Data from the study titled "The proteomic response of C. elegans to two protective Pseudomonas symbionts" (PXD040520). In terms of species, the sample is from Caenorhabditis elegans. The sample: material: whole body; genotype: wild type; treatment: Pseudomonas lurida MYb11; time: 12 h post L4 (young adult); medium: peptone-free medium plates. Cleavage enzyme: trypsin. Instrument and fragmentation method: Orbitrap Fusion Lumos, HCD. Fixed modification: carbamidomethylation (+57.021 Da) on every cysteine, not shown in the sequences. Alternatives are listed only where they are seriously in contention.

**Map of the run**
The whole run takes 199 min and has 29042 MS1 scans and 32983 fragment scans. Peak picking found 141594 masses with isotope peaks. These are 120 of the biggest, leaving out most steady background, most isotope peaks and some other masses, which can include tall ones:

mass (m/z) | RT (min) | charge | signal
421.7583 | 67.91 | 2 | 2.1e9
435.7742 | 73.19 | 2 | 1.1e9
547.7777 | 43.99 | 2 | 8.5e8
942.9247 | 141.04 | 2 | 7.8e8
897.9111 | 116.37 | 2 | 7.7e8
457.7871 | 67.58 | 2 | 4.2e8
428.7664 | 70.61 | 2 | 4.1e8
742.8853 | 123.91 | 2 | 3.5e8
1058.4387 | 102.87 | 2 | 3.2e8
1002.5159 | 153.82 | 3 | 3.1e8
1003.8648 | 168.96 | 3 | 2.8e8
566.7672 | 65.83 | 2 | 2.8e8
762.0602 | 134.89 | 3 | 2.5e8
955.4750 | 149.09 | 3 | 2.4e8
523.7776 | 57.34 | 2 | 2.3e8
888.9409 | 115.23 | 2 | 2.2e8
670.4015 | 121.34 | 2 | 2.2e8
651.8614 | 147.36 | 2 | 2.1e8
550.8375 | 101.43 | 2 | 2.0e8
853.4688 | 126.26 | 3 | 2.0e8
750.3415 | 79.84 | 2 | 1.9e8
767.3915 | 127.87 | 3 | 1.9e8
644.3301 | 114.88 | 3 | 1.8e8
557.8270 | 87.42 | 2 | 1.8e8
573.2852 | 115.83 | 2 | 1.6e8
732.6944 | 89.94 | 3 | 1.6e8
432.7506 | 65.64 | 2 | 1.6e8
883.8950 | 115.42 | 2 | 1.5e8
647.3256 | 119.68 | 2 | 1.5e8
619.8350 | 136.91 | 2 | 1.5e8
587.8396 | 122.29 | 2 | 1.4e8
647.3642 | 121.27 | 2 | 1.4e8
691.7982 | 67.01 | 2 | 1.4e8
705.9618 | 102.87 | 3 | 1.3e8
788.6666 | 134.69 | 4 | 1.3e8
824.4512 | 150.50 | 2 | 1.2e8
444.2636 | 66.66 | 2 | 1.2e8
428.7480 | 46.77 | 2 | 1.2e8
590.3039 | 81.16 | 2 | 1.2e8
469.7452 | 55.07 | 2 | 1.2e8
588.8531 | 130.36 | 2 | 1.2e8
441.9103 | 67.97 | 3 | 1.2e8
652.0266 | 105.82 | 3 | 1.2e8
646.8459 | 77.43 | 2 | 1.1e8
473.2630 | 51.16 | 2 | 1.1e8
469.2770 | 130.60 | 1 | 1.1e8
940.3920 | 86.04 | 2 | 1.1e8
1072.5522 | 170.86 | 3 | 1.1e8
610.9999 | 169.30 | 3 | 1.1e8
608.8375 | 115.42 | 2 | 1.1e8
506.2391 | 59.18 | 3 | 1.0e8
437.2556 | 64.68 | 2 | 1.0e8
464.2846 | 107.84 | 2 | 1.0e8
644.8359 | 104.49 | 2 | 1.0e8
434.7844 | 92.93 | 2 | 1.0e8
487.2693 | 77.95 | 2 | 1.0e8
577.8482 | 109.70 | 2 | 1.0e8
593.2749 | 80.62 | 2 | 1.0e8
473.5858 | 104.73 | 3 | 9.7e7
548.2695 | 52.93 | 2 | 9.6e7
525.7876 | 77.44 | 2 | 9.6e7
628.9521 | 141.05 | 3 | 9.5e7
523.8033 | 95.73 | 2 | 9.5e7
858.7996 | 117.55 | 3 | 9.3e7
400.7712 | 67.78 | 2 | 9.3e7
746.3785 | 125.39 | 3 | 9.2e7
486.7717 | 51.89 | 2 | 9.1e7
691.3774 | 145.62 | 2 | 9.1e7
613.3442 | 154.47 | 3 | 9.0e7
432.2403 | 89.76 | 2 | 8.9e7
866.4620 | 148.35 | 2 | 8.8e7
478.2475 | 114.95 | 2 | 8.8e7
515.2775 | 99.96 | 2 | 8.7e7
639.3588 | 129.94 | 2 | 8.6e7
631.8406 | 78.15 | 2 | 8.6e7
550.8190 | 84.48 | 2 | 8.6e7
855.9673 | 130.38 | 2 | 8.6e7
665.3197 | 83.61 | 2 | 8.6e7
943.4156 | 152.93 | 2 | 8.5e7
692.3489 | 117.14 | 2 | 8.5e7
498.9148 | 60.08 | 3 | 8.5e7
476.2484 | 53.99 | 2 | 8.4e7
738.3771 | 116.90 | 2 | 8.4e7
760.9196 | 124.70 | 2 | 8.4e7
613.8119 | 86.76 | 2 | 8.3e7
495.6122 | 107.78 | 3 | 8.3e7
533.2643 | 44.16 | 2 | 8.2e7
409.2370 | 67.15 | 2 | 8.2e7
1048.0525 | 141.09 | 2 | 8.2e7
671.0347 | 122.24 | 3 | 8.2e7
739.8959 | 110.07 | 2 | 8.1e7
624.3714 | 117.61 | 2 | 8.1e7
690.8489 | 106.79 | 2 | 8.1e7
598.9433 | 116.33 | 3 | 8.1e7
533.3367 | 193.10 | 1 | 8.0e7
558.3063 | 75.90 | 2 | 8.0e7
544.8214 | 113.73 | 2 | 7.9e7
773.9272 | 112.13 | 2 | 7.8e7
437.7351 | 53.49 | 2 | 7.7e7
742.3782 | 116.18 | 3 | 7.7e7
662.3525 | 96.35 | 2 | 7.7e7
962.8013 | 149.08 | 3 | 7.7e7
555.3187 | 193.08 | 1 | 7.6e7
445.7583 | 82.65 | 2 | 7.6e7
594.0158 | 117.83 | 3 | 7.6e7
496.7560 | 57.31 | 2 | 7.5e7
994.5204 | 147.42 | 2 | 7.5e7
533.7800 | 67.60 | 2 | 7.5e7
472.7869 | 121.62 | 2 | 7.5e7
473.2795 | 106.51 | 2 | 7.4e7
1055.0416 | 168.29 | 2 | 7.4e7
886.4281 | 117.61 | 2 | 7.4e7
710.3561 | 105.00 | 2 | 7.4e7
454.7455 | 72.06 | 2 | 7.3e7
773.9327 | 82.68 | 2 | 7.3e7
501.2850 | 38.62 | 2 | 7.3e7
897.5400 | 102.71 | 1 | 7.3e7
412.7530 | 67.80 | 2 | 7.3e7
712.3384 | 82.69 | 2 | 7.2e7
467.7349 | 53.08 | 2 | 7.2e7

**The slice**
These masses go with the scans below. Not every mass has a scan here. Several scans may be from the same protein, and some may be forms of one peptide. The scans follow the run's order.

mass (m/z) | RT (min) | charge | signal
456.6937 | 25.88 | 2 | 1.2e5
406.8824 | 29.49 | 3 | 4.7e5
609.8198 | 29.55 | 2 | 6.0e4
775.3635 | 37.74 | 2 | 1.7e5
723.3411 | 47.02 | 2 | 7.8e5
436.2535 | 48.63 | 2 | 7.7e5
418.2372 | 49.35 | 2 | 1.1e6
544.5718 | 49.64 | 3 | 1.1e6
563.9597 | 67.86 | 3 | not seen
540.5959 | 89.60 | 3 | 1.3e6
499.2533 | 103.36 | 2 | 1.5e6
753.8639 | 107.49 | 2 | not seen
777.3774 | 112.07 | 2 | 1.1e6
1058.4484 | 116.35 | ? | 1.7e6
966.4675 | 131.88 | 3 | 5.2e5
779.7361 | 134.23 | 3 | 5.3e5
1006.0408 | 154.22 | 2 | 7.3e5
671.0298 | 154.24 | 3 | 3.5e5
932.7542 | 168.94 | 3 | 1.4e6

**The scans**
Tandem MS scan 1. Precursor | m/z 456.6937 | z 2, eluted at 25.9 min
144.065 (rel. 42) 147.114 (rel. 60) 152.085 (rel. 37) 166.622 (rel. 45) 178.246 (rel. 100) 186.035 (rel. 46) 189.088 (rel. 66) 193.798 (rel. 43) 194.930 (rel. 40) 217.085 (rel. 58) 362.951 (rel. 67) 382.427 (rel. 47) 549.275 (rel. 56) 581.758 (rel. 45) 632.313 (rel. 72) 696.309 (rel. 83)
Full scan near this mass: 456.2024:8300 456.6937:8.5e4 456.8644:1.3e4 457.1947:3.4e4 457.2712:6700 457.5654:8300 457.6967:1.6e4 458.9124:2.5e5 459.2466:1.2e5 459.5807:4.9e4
Leading candidate: DTM(ox)ECIK, very strong, 98%
Source protein: T20D4.11-like domain-containing protein (CELE_D1086.3, O17725)
Fragment annotation: 147.11 [y1] | 189.09 [a2] | 217.09 [b2] | 549.28 [y4] | 696.31 [y5]

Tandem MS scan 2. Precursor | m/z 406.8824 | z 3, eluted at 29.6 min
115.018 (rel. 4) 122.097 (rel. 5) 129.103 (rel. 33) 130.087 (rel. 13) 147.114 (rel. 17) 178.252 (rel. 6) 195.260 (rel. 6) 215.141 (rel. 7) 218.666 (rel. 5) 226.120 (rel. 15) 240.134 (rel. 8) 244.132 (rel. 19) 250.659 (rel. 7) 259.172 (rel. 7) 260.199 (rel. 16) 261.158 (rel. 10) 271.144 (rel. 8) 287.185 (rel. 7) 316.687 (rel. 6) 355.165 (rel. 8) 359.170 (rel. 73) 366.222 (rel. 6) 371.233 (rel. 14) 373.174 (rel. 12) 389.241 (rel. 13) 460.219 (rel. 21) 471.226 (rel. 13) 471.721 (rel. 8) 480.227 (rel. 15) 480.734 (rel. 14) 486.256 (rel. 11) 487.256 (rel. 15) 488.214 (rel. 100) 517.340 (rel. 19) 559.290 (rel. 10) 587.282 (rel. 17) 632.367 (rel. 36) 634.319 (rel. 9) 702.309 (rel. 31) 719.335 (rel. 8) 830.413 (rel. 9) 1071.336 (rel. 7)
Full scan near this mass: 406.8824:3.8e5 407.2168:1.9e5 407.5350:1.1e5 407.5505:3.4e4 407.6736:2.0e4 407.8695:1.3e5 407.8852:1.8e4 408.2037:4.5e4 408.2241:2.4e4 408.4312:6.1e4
Leading candidate: RSDEVDKELK, very strong, 99%
Source protein: T20D4.11-like domain-containing protein (CELE_D1086.3, O17725)
Fragment annotation: 129.10 [y1-H2O] | 130.09 [y1-NH3] | 147.11 [y1] | 244.13 [int DK] | 250.66 [y4-NH3 2+] | 259.17 [y4 2+] | 260.20 [y2] | 316.69 [y5 2+] | 355.17 [int DKE-H2O] | 359.17 [b3] | 366.22 [y6 2+] | 371.23 [y3-H2O] | 373.17 [int DKE] | 389.24 [y3] | 460.22 [a4] | 471.23 [b8-H2O 2+] | 480.23 [b8 2+] | 486.26 [int DKEL] | 488.21 [b4] | 517.34 [y4] | 559.29 [a5] | 587.28 [b5] | 632.37 [y5] | 702.31 [b6] | 830.41 [b7]

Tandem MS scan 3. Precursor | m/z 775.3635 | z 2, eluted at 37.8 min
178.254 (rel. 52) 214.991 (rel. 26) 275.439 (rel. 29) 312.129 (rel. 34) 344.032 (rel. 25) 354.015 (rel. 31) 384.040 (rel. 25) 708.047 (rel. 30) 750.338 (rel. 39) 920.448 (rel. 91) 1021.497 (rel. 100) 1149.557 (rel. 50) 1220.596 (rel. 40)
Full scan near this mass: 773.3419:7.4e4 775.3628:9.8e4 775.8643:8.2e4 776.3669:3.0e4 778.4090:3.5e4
Leading candidate: GGSQAQTGIDASASSGR, strong, 90%
Source protein: small monomeric GTPase (ral-1, H2L0Q6)
Fragment annotation: 312.13 [b4-H2O] | 750.34 [y8] | 920.45 [y10] | 1021.50 [y11] | 1149.56 [y12] | 1220.60 [y13]

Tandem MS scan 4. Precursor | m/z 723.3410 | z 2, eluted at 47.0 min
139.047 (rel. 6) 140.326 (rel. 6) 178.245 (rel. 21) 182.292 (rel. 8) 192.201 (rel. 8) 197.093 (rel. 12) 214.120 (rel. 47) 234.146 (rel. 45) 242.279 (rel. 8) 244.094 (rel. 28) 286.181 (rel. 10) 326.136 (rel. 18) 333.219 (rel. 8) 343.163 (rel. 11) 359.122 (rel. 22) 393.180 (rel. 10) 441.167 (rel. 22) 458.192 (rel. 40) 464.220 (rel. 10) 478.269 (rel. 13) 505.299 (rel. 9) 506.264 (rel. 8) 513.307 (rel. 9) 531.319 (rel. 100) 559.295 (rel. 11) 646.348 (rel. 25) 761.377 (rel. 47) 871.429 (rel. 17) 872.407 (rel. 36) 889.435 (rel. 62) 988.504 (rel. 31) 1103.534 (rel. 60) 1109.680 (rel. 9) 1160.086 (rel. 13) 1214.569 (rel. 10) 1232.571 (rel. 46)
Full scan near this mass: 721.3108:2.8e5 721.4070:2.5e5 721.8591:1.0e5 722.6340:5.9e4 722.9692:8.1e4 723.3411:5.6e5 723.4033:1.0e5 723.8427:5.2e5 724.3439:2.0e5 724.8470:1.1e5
Leading candidate: VNEDVQDDPTVSK, very strong, 99%
Source protein: Splicing factor 3B subunit 3 (teg-4, O44985)
Fragment annotation: 197.09 [b2-NH3] | 214.12 [b2] | 234.15 [y2] | 244.09 [int NE] | 326.14 [b3-NH3] | 333.22 [y3] | 343.16 [b3] | 359.12 [int NED] | 441.17 [b4-NH3] | 458.19 [b4] | 513.31 [y5-H2O] | 531.32 [y5] | 646.35 [y6] | 761.38 [y7] | 871.43 [y8-H2O] | 872.41 [y8-NH3] | 889.44 [y8] | 988.50 [y9] | 1103.53 [y10] | 1214.57 [y11-H2O] | 1232.57 [y11]

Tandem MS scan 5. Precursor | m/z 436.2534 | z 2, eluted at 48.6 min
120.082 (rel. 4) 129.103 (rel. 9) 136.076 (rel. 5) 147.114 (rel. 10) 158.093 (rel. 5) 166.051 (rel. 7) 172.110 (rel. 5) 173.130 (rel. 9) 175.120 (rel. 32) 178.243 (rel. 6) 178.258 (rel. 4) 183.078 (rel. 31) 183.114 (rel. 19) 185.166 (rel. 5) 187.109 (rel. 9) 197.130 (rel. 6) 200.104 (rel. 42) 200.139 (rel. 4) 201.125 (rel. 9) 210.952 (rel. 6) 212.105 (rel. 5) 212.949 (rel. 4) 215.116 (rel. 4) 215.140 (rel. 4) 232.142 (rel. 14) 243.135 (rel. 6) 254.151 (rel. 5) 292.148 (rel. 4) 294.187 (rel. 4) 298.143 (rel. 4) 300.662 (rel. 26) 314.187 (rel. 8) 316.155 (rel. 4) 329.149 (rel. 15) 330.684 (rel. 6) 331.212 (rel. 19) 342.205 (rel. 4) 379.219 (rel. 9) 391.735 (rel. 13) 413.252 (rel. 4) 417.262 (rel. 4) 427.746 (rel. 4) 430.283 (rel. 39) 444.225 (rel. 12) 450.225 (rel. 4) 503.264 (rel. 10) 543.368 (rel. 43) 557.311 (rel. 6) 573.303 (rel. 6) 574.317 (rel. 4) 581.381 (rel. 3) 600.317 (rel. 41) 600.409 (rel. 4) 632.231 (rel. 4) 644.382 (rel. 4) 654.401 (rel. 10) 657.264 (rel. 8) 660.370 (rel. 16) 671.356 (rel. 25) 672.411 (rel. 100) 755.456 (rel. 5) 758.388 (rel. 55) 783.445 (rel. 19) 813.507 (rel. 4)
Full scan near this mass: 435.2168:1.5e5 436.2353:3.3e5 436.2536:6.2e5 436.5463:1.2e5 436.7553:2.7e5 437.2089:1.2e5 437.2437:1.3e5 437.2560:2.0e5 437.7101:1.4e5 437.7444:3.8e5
Leading candidate: AQEIVVGR, very strong, 99%
Source protein: Splicing factor 3B subunit 3 (teg-4, O44985)
Fragment annotation: 158.09 [y1-NH3] | 172.11 [a2] | 175.12 [y1] | 183.08 [b2-NH3] | 200.10 [b2] | 215.12 [y2-NH3] | 215.14 [int EI-CO] | 232.14 [y2] | 243.14 [int EI] | 314.19 [y3-NH3] | 329.15 [b3] | 331.21 [y3] | 342.21 [int EIV] | 391.74 [y7-H2O 2+] | 413.25 [y4-NH3] | 427.75 [prec-NH3 2+] | 430.28 [y4] | 543.37 [y5] | 654.40 [y6-H2O] | 672.41 [y6] | 783.45 [y7-NH3]

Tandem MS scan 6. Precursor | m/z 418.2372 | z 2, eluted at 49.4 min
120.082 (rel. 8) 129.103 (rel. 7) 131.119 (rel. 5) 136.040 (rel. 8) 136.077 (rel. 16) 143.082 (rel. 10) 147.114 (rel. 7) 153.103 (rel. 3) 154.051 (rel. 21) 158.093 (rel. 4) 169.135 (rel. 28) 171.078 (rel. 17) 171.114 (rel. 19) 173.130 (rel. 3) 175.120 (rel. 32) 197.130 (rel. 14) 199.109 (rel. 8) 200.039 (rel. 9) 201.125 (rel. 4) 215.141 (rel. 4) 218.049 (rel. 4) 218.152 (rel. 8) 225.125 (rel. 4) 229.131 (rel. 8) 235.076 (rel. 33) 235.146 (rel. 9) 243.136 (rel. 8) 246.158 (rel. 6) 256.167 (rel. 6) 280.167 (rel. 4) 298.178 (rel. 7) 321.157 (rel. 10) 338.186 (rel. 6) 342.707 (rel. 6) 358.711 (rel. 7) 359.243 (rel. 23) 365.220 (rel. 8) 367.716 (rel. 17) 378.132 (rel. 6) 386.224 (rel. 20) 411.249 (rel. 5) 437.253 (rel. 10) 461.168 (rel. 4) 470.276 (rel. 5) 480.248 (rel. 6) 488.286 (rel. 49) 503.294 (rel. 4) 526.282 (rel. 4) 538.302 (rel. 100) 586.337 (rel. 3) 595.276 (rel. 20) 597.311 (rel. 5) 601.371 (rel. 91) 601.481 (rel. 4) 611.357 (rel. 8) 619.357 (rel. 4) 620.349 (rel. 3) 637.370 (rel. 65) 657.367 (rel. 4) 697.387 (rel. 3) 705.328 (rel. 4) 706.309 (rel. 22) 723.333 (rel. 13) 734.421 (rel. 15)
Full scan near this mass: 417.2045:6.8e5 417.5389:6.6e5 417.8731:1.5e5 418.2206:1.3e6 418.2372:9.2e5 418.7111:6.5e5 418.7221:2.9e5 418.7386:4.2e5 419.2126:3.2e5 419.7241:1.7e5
Leading candidate: TPVTVYR, very strong, 99%
Source protein: Uncharacterized protein ZK512.7 (ZK512.7, P34645)
Fragment annotation: 136.08 [imm. Y] | 158.09 [y1-NH3] | 171.11 [a2] | 175.12 [y1] | 199.11 [b2] | 280.17 [b3-H2O] | 298.18 [b3] | 321.16 [y2-NH3] | 338.19 [y2] | 358.71 [y6-H2O 2+] | 367.72 [y6 2+] | 437.25 [y3] | 538.30 [y4] | 619.36 [y5-H2O] | 620.35 [y5-NH3] | 637.37 [y5] | 734.42 [y6]
Another precursor seems to contribute: LQDDFAK, charge 2, m/z 418.71; its peaks: 147.11 [y1] | 218.15 [y2] | 365.22 [y3] | 480.25 [y4] | 595.28 [y5] | 723.33 [y6]

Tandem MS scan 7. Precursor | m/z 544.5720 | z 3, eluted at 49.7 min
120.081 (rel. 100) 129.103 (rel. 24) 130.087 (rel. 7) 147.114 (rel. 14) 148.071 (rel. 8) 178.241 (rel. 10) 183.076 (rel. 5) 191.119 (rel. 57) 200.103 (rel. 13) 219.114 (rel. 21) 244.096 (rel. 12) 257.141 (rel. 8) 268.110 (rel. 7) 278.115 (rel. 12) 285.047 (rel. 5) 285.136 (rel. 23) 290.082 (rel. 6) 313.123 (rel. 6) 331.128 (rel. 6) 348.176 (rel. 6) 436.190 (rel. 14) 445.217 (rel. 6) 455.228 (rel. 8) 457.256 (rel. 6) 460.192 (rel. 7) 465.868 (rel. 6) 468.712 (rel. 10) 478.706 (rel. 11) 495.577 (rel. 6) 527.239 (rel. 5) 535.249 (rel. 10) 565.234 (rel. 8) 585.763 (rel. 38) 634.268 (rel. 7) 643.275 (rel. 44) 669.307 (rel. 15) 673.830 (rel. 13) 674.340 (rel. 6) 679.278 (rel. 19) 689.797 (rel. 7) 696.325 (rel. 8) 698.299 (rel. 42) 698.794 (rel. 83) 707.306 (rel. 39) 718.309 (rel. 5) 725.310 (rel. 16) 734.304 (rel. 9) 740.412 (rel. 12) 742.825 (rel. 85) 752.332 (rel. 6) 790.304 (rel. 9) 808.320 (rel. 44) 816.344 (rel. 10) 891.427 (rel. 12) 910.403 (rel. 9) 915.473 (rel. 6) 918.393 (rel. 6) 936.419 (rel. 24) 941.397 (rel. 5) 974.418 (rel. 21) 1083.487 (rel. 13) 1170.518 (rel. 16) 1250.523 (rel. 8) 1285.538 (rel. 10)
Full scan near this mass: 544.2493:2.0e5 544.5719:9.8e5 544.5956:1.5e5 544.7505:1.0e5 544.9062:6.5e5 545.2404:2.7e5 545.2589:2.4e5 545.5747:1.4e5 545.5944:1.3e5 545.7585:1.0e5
Leading candidate: FAQDSFKENECEK, very strong, 99%
Source protein: T20D4.11-like domain-containing protein (CELE_D1086.3, O17725)
Fragment annotation: 120.08 [imm. F] | 129.10 [y1-H2O] | 130.09 [y1-NH3] | 147.11 [y1] | 191.12 [a2] | 200.10 [int AQ] | 219.11 [b2] | 244.10 [int QD] | 290.08 [int EC] | 331.13 [int QDS] | 436.19 [y3] | 468.71 [y7 2+] | 565.23 [y4] | 585.76 [y9 2+] | 634.27 [y10-H2O 2+] | 643.28 [y10 2+] | 679.28 [y5] | 698.30 [y11-H2O 2+] | 698.79 [y11-NH3 2+] | 707.31 [y11 2+] | 734.30 [b12-H2O 2+] | 742.83 [y12 2+] | 790.30 [y6-H2O] | 808.32 [y6] | 936.42 [y7] | 1083.49 [y8] | 1170.52 [y9] | 1285.54 [y10]

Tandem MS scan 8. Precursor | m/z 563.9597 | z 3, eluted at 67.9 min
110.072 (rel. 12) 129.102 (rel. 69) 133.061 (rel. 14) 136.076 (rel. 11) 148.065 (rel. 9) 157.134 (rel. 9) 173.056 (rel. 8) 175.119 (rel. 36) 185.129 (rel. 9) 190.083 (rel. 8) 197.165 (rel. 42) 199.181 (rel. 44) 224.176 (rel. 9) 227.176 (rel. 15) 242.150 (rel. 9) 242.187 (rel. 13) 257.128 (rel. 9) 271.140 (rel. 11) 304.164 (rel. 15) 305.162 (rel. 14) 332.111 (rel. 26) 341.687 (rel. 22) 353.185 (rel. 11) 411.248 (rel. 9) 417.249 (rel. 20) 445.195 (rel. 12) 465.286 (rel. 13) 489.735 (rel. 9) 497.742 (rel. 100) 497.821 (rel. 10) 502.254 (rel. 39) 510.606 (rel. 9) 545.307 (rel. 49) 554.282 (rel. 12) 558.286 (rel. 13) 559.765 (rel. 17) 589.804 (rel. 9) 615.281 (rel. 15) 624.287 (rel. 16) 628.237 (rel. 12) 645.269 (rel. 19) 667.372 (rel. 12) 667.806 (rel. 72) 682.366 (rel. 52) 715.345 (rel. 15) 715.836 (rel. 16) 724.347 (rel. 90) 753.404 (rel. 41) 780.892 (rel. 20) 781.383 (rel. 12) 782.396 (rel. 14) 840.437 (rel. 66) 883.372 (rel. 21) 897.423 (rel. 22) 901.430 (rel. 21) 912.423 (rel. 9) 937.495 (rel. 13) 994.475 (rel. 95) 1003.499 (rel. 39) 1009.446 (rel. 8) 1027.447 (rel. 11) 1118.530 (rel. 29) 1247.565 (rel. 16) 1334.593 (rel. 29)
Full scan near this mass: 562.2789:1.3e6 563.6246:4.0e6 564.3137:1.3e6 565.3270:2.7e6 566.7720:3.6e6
Leading candidate: AAQQLALPDDQQHVR, very strong, 99%
Source protein: Uncharacterized protein ZK512.7 (ZK512.7, P34645)
Fragment annotation: 110.07 [imm. H] | 175.12 [y1] | 271.14 [b3] | 411.25 [y3] | 497.74 [y8 2+] | 554.28 [y9 2+] | 558.29 [prec-NH3 3+] | 589.80 [y10 2+] | 667.37 [y5] | 782.40 [y6] | 897.42 [y7] | 994.48 [y8]
Another precursor seems to contribute: KILSEDYSAHQIER, charge 3, m/z 563.62; its peaks: 242.19 [b2] | 304.16 [y2] | 417.25 [y3] | 545.31 [y4] | 682.37 [y5] | 753.40 [y6] | 840.44 [y7] | 1003.50 [y8] | 1118.53 [y9] | 1247.57 [y10]

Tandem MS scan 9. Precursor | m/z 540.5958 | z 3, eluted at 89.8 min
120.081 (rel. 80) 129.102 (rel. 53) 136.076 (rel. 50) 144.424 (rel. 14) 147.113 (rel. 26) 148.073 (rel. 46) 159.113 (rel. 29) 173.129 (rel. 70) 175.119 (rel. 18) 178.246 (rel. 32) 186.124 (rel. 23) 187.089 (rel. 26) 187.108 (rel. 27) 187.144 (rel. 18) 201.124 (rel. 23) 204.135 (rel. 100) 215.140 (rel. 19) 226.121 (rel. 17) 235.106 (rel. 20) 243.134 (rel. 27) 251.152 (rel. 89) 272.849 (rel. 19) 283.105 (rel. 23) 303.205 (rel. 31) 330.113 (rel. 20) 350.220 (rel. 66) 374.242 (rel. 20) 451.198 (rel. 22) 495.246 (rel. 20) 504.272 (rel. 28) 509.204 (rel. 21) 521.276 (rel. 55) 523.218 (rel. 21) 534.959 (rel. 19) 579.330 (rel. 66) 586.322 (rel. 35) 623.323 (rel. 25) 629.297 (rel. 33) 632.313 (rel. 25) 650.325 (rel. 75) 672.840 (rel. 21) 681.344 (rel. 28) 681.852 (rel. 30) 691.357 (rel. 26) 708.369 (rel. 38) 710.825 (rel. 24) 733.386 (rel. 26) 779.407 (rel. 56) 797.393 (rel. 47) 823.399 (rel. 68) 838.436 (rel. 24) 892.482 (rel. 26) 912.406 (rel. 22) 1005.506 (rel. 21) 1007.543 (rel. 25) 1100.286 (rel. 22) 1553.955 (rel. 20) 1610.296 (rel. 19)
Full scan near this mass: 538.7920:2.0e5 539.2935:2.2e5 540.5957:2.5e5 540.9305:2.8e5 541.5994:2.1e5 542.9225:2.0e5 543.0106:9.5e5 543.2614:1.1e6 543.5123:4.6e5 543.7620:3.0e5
Leading candidate: IHVTQEDFEM(ox)AVGK, very strong, 99%
Source protein: 26S proteasome regulatory subunit 8 (rpt-6, Q9XTT9)
Fragment annotation: 120.08 [imm. F] | 129.10 [y1-H2O] | 147.11 [y1] | 173.13 [int VT-CO] | 186.12 [y2-H2O] | 187.11 [y2-NH3] | 201.12 [int VT] | 204.14 [y2] | 251.15 [b2] | 303.21 [y3] | 350.22 [b3] | 374.24 [y4] | 521.28 [y5] | 579.33 [b5] | 586.32 [y6-CH4SO] | 632.31 [y6-H2O] | 650.33 [y6] | 691.36 [b6-NH3] | 708.37 [b6] | 797.39 [y7] | 823.40 [b7] | 912.41 [y8]

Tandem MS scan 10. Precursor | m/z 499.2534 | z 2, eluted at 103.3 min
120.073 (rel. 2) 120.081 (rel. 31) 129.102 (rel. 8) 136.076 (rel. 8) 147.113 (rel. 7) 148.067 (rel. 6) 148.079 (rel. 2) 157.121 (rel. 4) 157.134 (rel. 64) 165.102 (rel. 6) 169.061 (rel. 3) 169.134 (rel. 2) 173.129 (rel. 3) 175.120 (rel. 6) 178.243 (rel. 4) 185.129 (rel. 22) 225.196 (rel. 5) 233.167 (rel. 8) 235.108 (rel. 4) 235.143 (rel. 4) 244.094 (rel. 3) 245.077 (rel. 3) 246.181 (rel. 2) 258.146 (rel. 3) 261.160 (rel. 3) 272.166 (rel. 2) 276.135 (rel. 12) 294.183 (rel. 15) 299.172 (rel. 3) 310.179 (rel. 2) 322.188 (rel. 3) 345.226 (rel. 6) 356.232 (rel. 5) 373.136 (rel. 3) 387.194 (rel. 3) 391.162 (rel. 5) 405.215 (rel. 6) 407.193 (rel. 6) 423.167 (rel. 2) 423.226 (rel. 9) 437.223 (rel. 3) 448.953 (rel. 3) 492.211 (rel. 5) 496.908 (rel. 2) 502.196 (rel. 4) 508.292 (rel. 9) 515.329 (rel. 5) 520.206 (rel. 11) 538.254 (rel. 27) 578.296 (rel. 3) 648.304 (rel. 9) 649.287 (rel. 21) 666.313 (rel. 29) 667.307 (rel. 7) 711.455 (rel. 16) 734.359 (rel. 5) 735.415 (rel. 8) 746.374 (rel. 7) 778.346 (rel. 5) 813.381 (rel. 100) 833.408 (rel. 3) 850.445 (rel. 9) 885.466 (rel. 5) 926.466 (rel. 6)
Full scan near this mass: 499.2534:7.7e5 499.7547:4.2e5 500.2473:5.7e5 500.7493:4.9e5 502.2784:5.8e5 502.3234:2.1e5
Leading candidate: ALFQDEFK, very strong, 99%
Source protein: T20D4.11-like domain-containing protein (CELE_D1086.3, O17725)
Fragment annotation: 120.08 [imm. F] | 129.10 [y1-H2O] | 147.11 [y1] | 157.13 [a2] | 185.13 [b2] | 233.17 [int LF-CO] | 244.09 [int QD] | 245.08 [int DE] | 261.16 [int LF] | 276.14 [int FQ] | 294.18 [y2] | 373.14 [int QDE] | 391.16 [int FQD] | 405.22 [y3-H2O] | 407.19 [y6 2+] | 423.23 [y3] | 520.21 [int FQDE] | 538.25 [y4] | 648.30 [y5-H2O] | 649.29 [y5-NH3] | 666.31 [y5] | 813.38 [y6] | 926.47 [y7]

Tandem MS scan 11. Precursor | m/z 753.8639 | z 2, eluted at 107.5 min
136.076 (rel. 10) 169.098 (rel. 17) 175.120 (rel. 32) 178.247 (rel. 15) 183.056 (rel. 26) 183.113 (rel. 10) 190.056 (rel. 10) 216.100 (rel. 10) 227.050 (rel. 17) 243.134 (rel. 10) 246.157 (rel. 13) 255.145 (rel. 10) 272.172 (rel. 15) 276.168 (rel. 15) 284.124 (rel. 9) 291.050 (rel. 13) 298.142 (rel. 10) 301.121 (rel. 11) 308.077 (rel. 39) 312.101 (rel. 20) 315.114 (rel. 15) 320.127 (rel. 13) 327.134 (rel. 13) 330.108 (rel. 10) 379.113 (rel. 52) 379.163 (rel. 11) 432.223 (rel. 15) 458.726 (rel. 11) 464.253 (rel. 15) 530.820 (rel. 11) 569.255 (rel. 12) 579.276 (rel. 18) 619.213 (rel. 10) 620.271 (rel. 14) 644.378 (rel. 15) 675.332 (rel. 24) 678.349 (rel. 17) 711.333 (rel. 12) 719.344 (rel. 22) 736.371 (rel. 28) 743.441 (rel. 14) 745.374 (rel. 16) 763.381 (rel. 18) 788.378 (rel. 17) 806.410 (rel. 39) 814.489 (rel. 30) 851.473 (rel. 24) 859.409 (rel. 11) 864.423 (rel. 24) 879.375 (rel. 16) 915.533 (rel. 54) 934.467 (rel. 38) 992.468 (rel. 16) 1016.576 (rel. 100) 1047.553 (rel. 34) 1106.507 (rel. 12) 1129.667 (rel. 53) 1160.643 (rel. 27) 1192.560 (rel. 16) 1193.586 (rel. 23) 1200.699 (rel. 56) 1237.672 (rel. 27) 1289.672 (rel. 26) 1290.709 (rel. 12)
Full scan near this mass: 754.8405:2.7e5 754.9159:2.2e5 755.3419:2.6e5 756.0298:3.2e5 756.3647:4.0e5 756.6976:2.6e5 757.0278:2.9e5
Leading candidate: NTVDNVTGAIMDTR, strong, 90%
Source protein: Splicing factor 3B subunit 3 (teg-4, O44985)
Fragment annotation: 175.12 [y1] | 216.10 [b2] | 276.17 [y2] | 298.14 [b3-NH3] | 745.37 [y7-H2O] | 763.38 [y7] | 864.42 [y8] | 1192.56 [y11]

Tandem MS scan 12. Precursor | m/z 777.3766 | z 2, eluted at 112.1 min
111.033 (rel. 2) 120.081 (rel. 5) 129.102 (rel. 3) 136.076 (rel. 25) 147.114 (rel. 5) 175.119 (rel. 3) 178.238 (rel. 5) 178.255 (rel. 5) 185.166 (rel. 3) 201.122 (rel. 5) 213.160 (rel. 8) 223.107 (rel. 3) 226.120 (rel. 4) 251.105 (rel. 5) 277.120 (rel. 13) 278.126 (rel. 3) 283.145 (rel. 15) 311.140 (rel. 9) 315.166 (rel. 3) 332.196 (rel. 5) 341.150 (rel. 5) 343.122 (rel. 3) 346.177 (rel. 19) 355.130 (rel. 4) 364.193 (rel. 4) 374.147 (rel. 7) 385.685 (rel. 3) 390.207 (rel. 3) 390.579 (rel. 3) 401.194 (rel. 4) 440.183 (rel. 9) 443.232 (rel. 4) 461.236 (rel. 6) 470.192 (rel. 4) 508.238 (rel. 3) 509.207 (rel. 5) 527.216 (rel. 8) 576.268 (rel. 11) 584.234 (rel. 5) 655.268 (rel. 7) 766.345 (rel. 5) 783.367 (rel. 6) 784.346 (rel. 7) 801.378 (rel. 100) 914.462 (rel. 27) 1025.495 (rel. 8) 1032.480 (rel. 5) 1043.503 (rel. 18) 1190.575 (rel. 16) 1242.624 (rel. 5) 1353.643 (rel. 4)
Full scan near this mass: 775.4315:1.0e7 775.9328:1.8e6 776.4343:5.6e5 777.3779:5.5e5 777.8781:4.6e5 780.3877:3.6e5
Leading candidate: LSYFELPQDENAK, very strong, 99%
Source protein: Splicing factor 3B subunit 3 (teg-4, O44985)
Fragment annotation: 120.08 [imm. F] | 129.10 [y1-H2O] | 136.08 [imm. Y] | 147.11 [y1] | 201.12 [b2] | 223.11 [int SY-CO] | 226.12 [int PQ] | 251.11 [int SY] | 277.12 [int FE] | 283.15 [int YF-CO] | 311.14 [int YF] | 315.17 [y3-NH3] | 332.20 [y3] | 341.15 [int PQD] | 346.18 [b3-H2O] | 364.19 [b3] | 390.21 [int FEL] | 401.19 [y7 2+] | 440.18 [int YFE] | 443.23 [y4-H2O] | 461.24 [y4] | 470.19 [int PQDE] | 527.22 [int SYFE] | 576.27 [y5] | 584.23 [int PQDEN] | 655.27 [int PQDENA] | 783.37 [y7-H2O] | 784.35 [y7-NH3] | 801.38 [y7] | 914.46 [y8] | 1025.50 [y9-H2O] | 1043.50 [y9] | 1190.58 [y10] | 1353.64 [y11]

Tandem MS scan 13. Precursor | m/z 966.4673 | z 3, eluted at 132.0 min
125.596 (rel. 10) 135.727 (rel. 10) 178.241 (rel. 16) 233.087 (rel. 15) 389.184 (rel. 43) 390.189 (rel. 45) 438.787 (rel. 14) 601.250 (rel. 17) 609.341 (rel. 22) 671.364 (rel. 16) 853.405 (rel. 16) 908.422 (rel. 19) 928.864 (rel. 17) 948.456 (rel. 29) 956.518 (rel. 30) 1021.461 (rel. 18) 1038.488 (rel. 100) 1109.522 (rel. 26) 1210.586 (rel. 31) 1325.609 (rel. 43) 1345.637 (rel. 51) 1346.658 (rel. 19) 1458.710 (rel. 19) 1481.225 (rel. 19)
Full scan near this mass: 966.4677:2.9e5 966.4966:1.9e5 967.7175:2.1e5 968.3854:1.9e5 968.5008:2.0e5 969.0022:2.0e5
Leading candidate: KVVLDGEECSIDILDTAGQEDYSAIR via the M+1 peak, strong, 90%
Source protein: small monomeric GTPase (ral-1, H2L0Q6)
Fragment annotation: 609.34 [y5] | 853.41 [y7] | 1021.46 [y9-NH3] | 1038.49 [y9] | 1109.52 [y10] | 1210.59 [y11] | 1325.61 [y12] | 1345.64 [b12] | 1458.71 [b13]

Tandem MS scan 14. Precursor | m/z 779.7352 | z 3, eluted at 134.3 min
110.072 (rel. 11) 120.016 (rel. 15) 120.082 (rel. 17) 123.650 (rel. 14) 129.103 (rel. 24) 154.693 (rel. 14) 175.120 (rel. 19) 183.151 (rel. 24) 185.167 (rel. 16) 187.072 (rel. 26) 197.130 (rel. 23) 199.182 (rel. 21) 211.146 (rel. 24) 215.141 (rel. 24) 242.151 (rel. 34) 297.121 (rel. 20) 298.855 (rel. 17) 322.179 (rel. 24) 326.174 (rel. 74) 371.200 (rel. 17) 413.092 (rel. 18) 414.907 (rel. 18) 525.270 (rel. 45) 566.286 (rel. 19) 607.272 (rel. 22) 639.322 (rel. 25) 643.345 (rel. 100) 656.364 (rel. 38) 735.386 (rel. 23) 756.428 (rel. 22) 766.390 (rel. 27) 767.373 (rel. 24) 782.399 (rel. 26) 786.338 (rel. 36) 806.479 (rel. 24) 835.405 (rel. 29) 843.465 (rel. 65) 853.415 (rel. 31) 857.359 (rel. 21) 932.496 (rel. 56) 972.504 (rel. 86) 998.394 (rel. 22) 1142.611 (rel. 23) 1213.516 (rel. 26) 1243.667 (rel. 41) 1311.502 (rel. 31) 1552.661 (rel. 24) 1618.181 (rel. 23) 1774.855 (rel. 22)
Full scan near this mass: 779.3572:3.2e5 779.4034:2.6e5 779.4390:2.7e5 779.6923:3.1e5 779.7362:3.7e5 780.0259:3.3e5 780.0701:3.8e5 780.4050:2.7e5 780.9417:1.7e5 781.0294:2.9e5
Leading candidate: VTHDIAESLQTGIESLPEIER, strong, 90%
Source protein: Cation efflux protein cytoplasmic domain-containing protein (CELE_F56C9.3, Q20864)
Fragment annotation: 110.07 [imm. H] | 175.12 [y1] | 322.18 [y5 2+] | 566.29 [b5] | 643.35 [y5] | 756.43 [y6] | 766.39 [b7] | 782.40 [b15-H2O 2+] | 835.41 [b8-H2O] | 843.47 [y7] | 853.42 [b8] | 972.50 [y8] | 1142.61 [y10] | 1243.67 [y11]

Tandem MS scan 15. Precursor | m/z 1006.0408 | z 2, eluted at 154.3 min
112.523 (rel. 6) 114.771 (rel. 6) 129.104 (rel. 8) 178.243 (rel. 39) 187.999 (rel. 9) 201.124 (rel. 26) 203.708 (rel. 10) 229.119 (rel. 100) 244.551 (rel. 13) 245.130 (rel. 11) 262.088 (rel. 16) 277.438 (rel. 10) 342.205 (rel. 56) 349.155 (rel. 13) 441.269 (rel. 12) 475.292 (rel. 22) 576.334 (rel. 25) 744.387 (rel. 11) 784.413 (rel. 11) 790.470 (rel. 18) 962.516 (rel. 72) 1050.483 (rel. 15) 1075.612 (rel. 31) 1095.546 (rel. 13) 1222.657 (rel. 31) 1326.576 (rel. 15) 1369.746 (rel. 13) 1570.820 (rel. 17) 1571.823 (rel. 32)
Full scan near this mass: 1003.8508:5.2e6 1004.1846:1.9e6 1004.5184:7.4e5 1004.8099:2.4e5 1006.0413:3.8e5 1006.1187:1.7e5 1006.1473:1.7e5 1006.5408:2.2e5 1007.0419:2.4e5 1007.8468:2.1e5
Leading candidate: VELVSNFFIGDTITSLQK, very strong, 99%
Source protein: Splicing factor 3B subunit 3 (teg-4, O44985)
Fragment annotation: 129.10 [y1-H2O] | 201.12 [a2] | 229.12 [b2] | 342.21 [b3] | 349.16 [int SNF] | 441.27 [b4] | 475.29 [y4] | 576.33 [y5] | 790.47 [y7] | 962.52 [y9] | 1075.61 [y10] | 1222.66 [y11] | 1369.75 [y12] | 1570.82 [y14] | 1571.82 [y14 isotope]

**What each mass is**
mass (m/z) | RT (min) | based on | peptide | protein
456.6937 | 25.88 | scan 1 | DTM(ox)ECIK | T20D4.11-like domain-containing protein (O17725)
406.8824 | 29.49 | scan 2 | RSDEVDKELK | T20D4.11-like domain-containing protein (O17725)
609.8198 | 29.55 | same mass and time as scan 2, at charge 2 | RSDEVDKELK | T20D4.11-like domain-containing protein (O17725)
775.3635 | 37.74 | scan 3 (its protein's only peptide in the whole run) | GGSQAQTGIDASASSGR | ral-1 (rests on one peptide)
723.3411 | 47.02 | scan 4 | VNEDVQDDPTVSK | teg-4
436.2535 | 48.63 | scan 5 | AQEIVVGR | teg-4
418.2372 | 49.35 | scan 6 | TPVTVYR | ZK512.7
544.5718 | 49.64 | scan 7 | FAQDSFKENECEK | T20D4.11-like domain-containing protein (O17725)
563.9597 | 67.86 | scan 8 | AAQQLALPDDQQHVR | ZK512.7
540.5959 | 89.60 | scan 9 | IHVTQEDFEM(ox)AVGK | rpt-6
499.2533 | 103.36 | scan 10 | ALFQDEFK | T20D4.11-like domain-containing protein (O17725)
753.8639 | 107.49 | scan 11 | NTVDNVTGAIMDTR | teg-4
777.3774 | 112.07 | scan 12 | LSYFELPQDENAK | teg-4
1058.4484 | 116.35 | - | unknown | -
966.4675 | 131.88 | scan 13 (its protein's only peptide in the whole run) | KVVLDGEECSIDILDTAGQEDYSAIR via the M+1 peak | ral-1 (rests on one peptide)
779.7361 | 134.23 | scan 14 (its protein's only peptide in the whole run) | VTHDIAESLQTGIESLPEIER | Cation efflux protein cytoplasmic domain-containing protein (Q20864) (rests on one peptide)
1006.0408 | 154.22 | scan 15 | VELVSNFFIGDTITSLQK | teg-4
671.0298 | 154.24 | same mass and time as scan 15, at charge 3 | VELVSNFFIGDTITSLQK | teg-4
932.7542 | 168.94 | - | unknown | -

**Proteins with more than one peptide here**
- Scans 1, 2, 7 and 10: 4 peptides of T20D4.11-like domain-containing protein (CELE_D1086.3, O17725). These scans cover residues 49-58, 77-83, 104-111 and 175-187 of its 194 residues.
- Scans 3 and 13: 2 peptides of small monomeric GTPase (ral-1, H2L0Q6). These scans cover residues 98-123 and 225-241 of its 254 residues.
- Scans 4, 5, 11, 12 and 15: 5 peptides of Splicing factor 3B subunit 3 (teg-4, O44985). These scans cover residues 28-35, 670-683, 871-883, 1065-1077 and 1092-1109 of its 1220 residues.
- Scans 6 and 8: 2 peptides of Uncharacterized protein ZK512.7 (ZK512.7, P34645). These scans cover residues 42-56 and 79-85 of its 141 residues.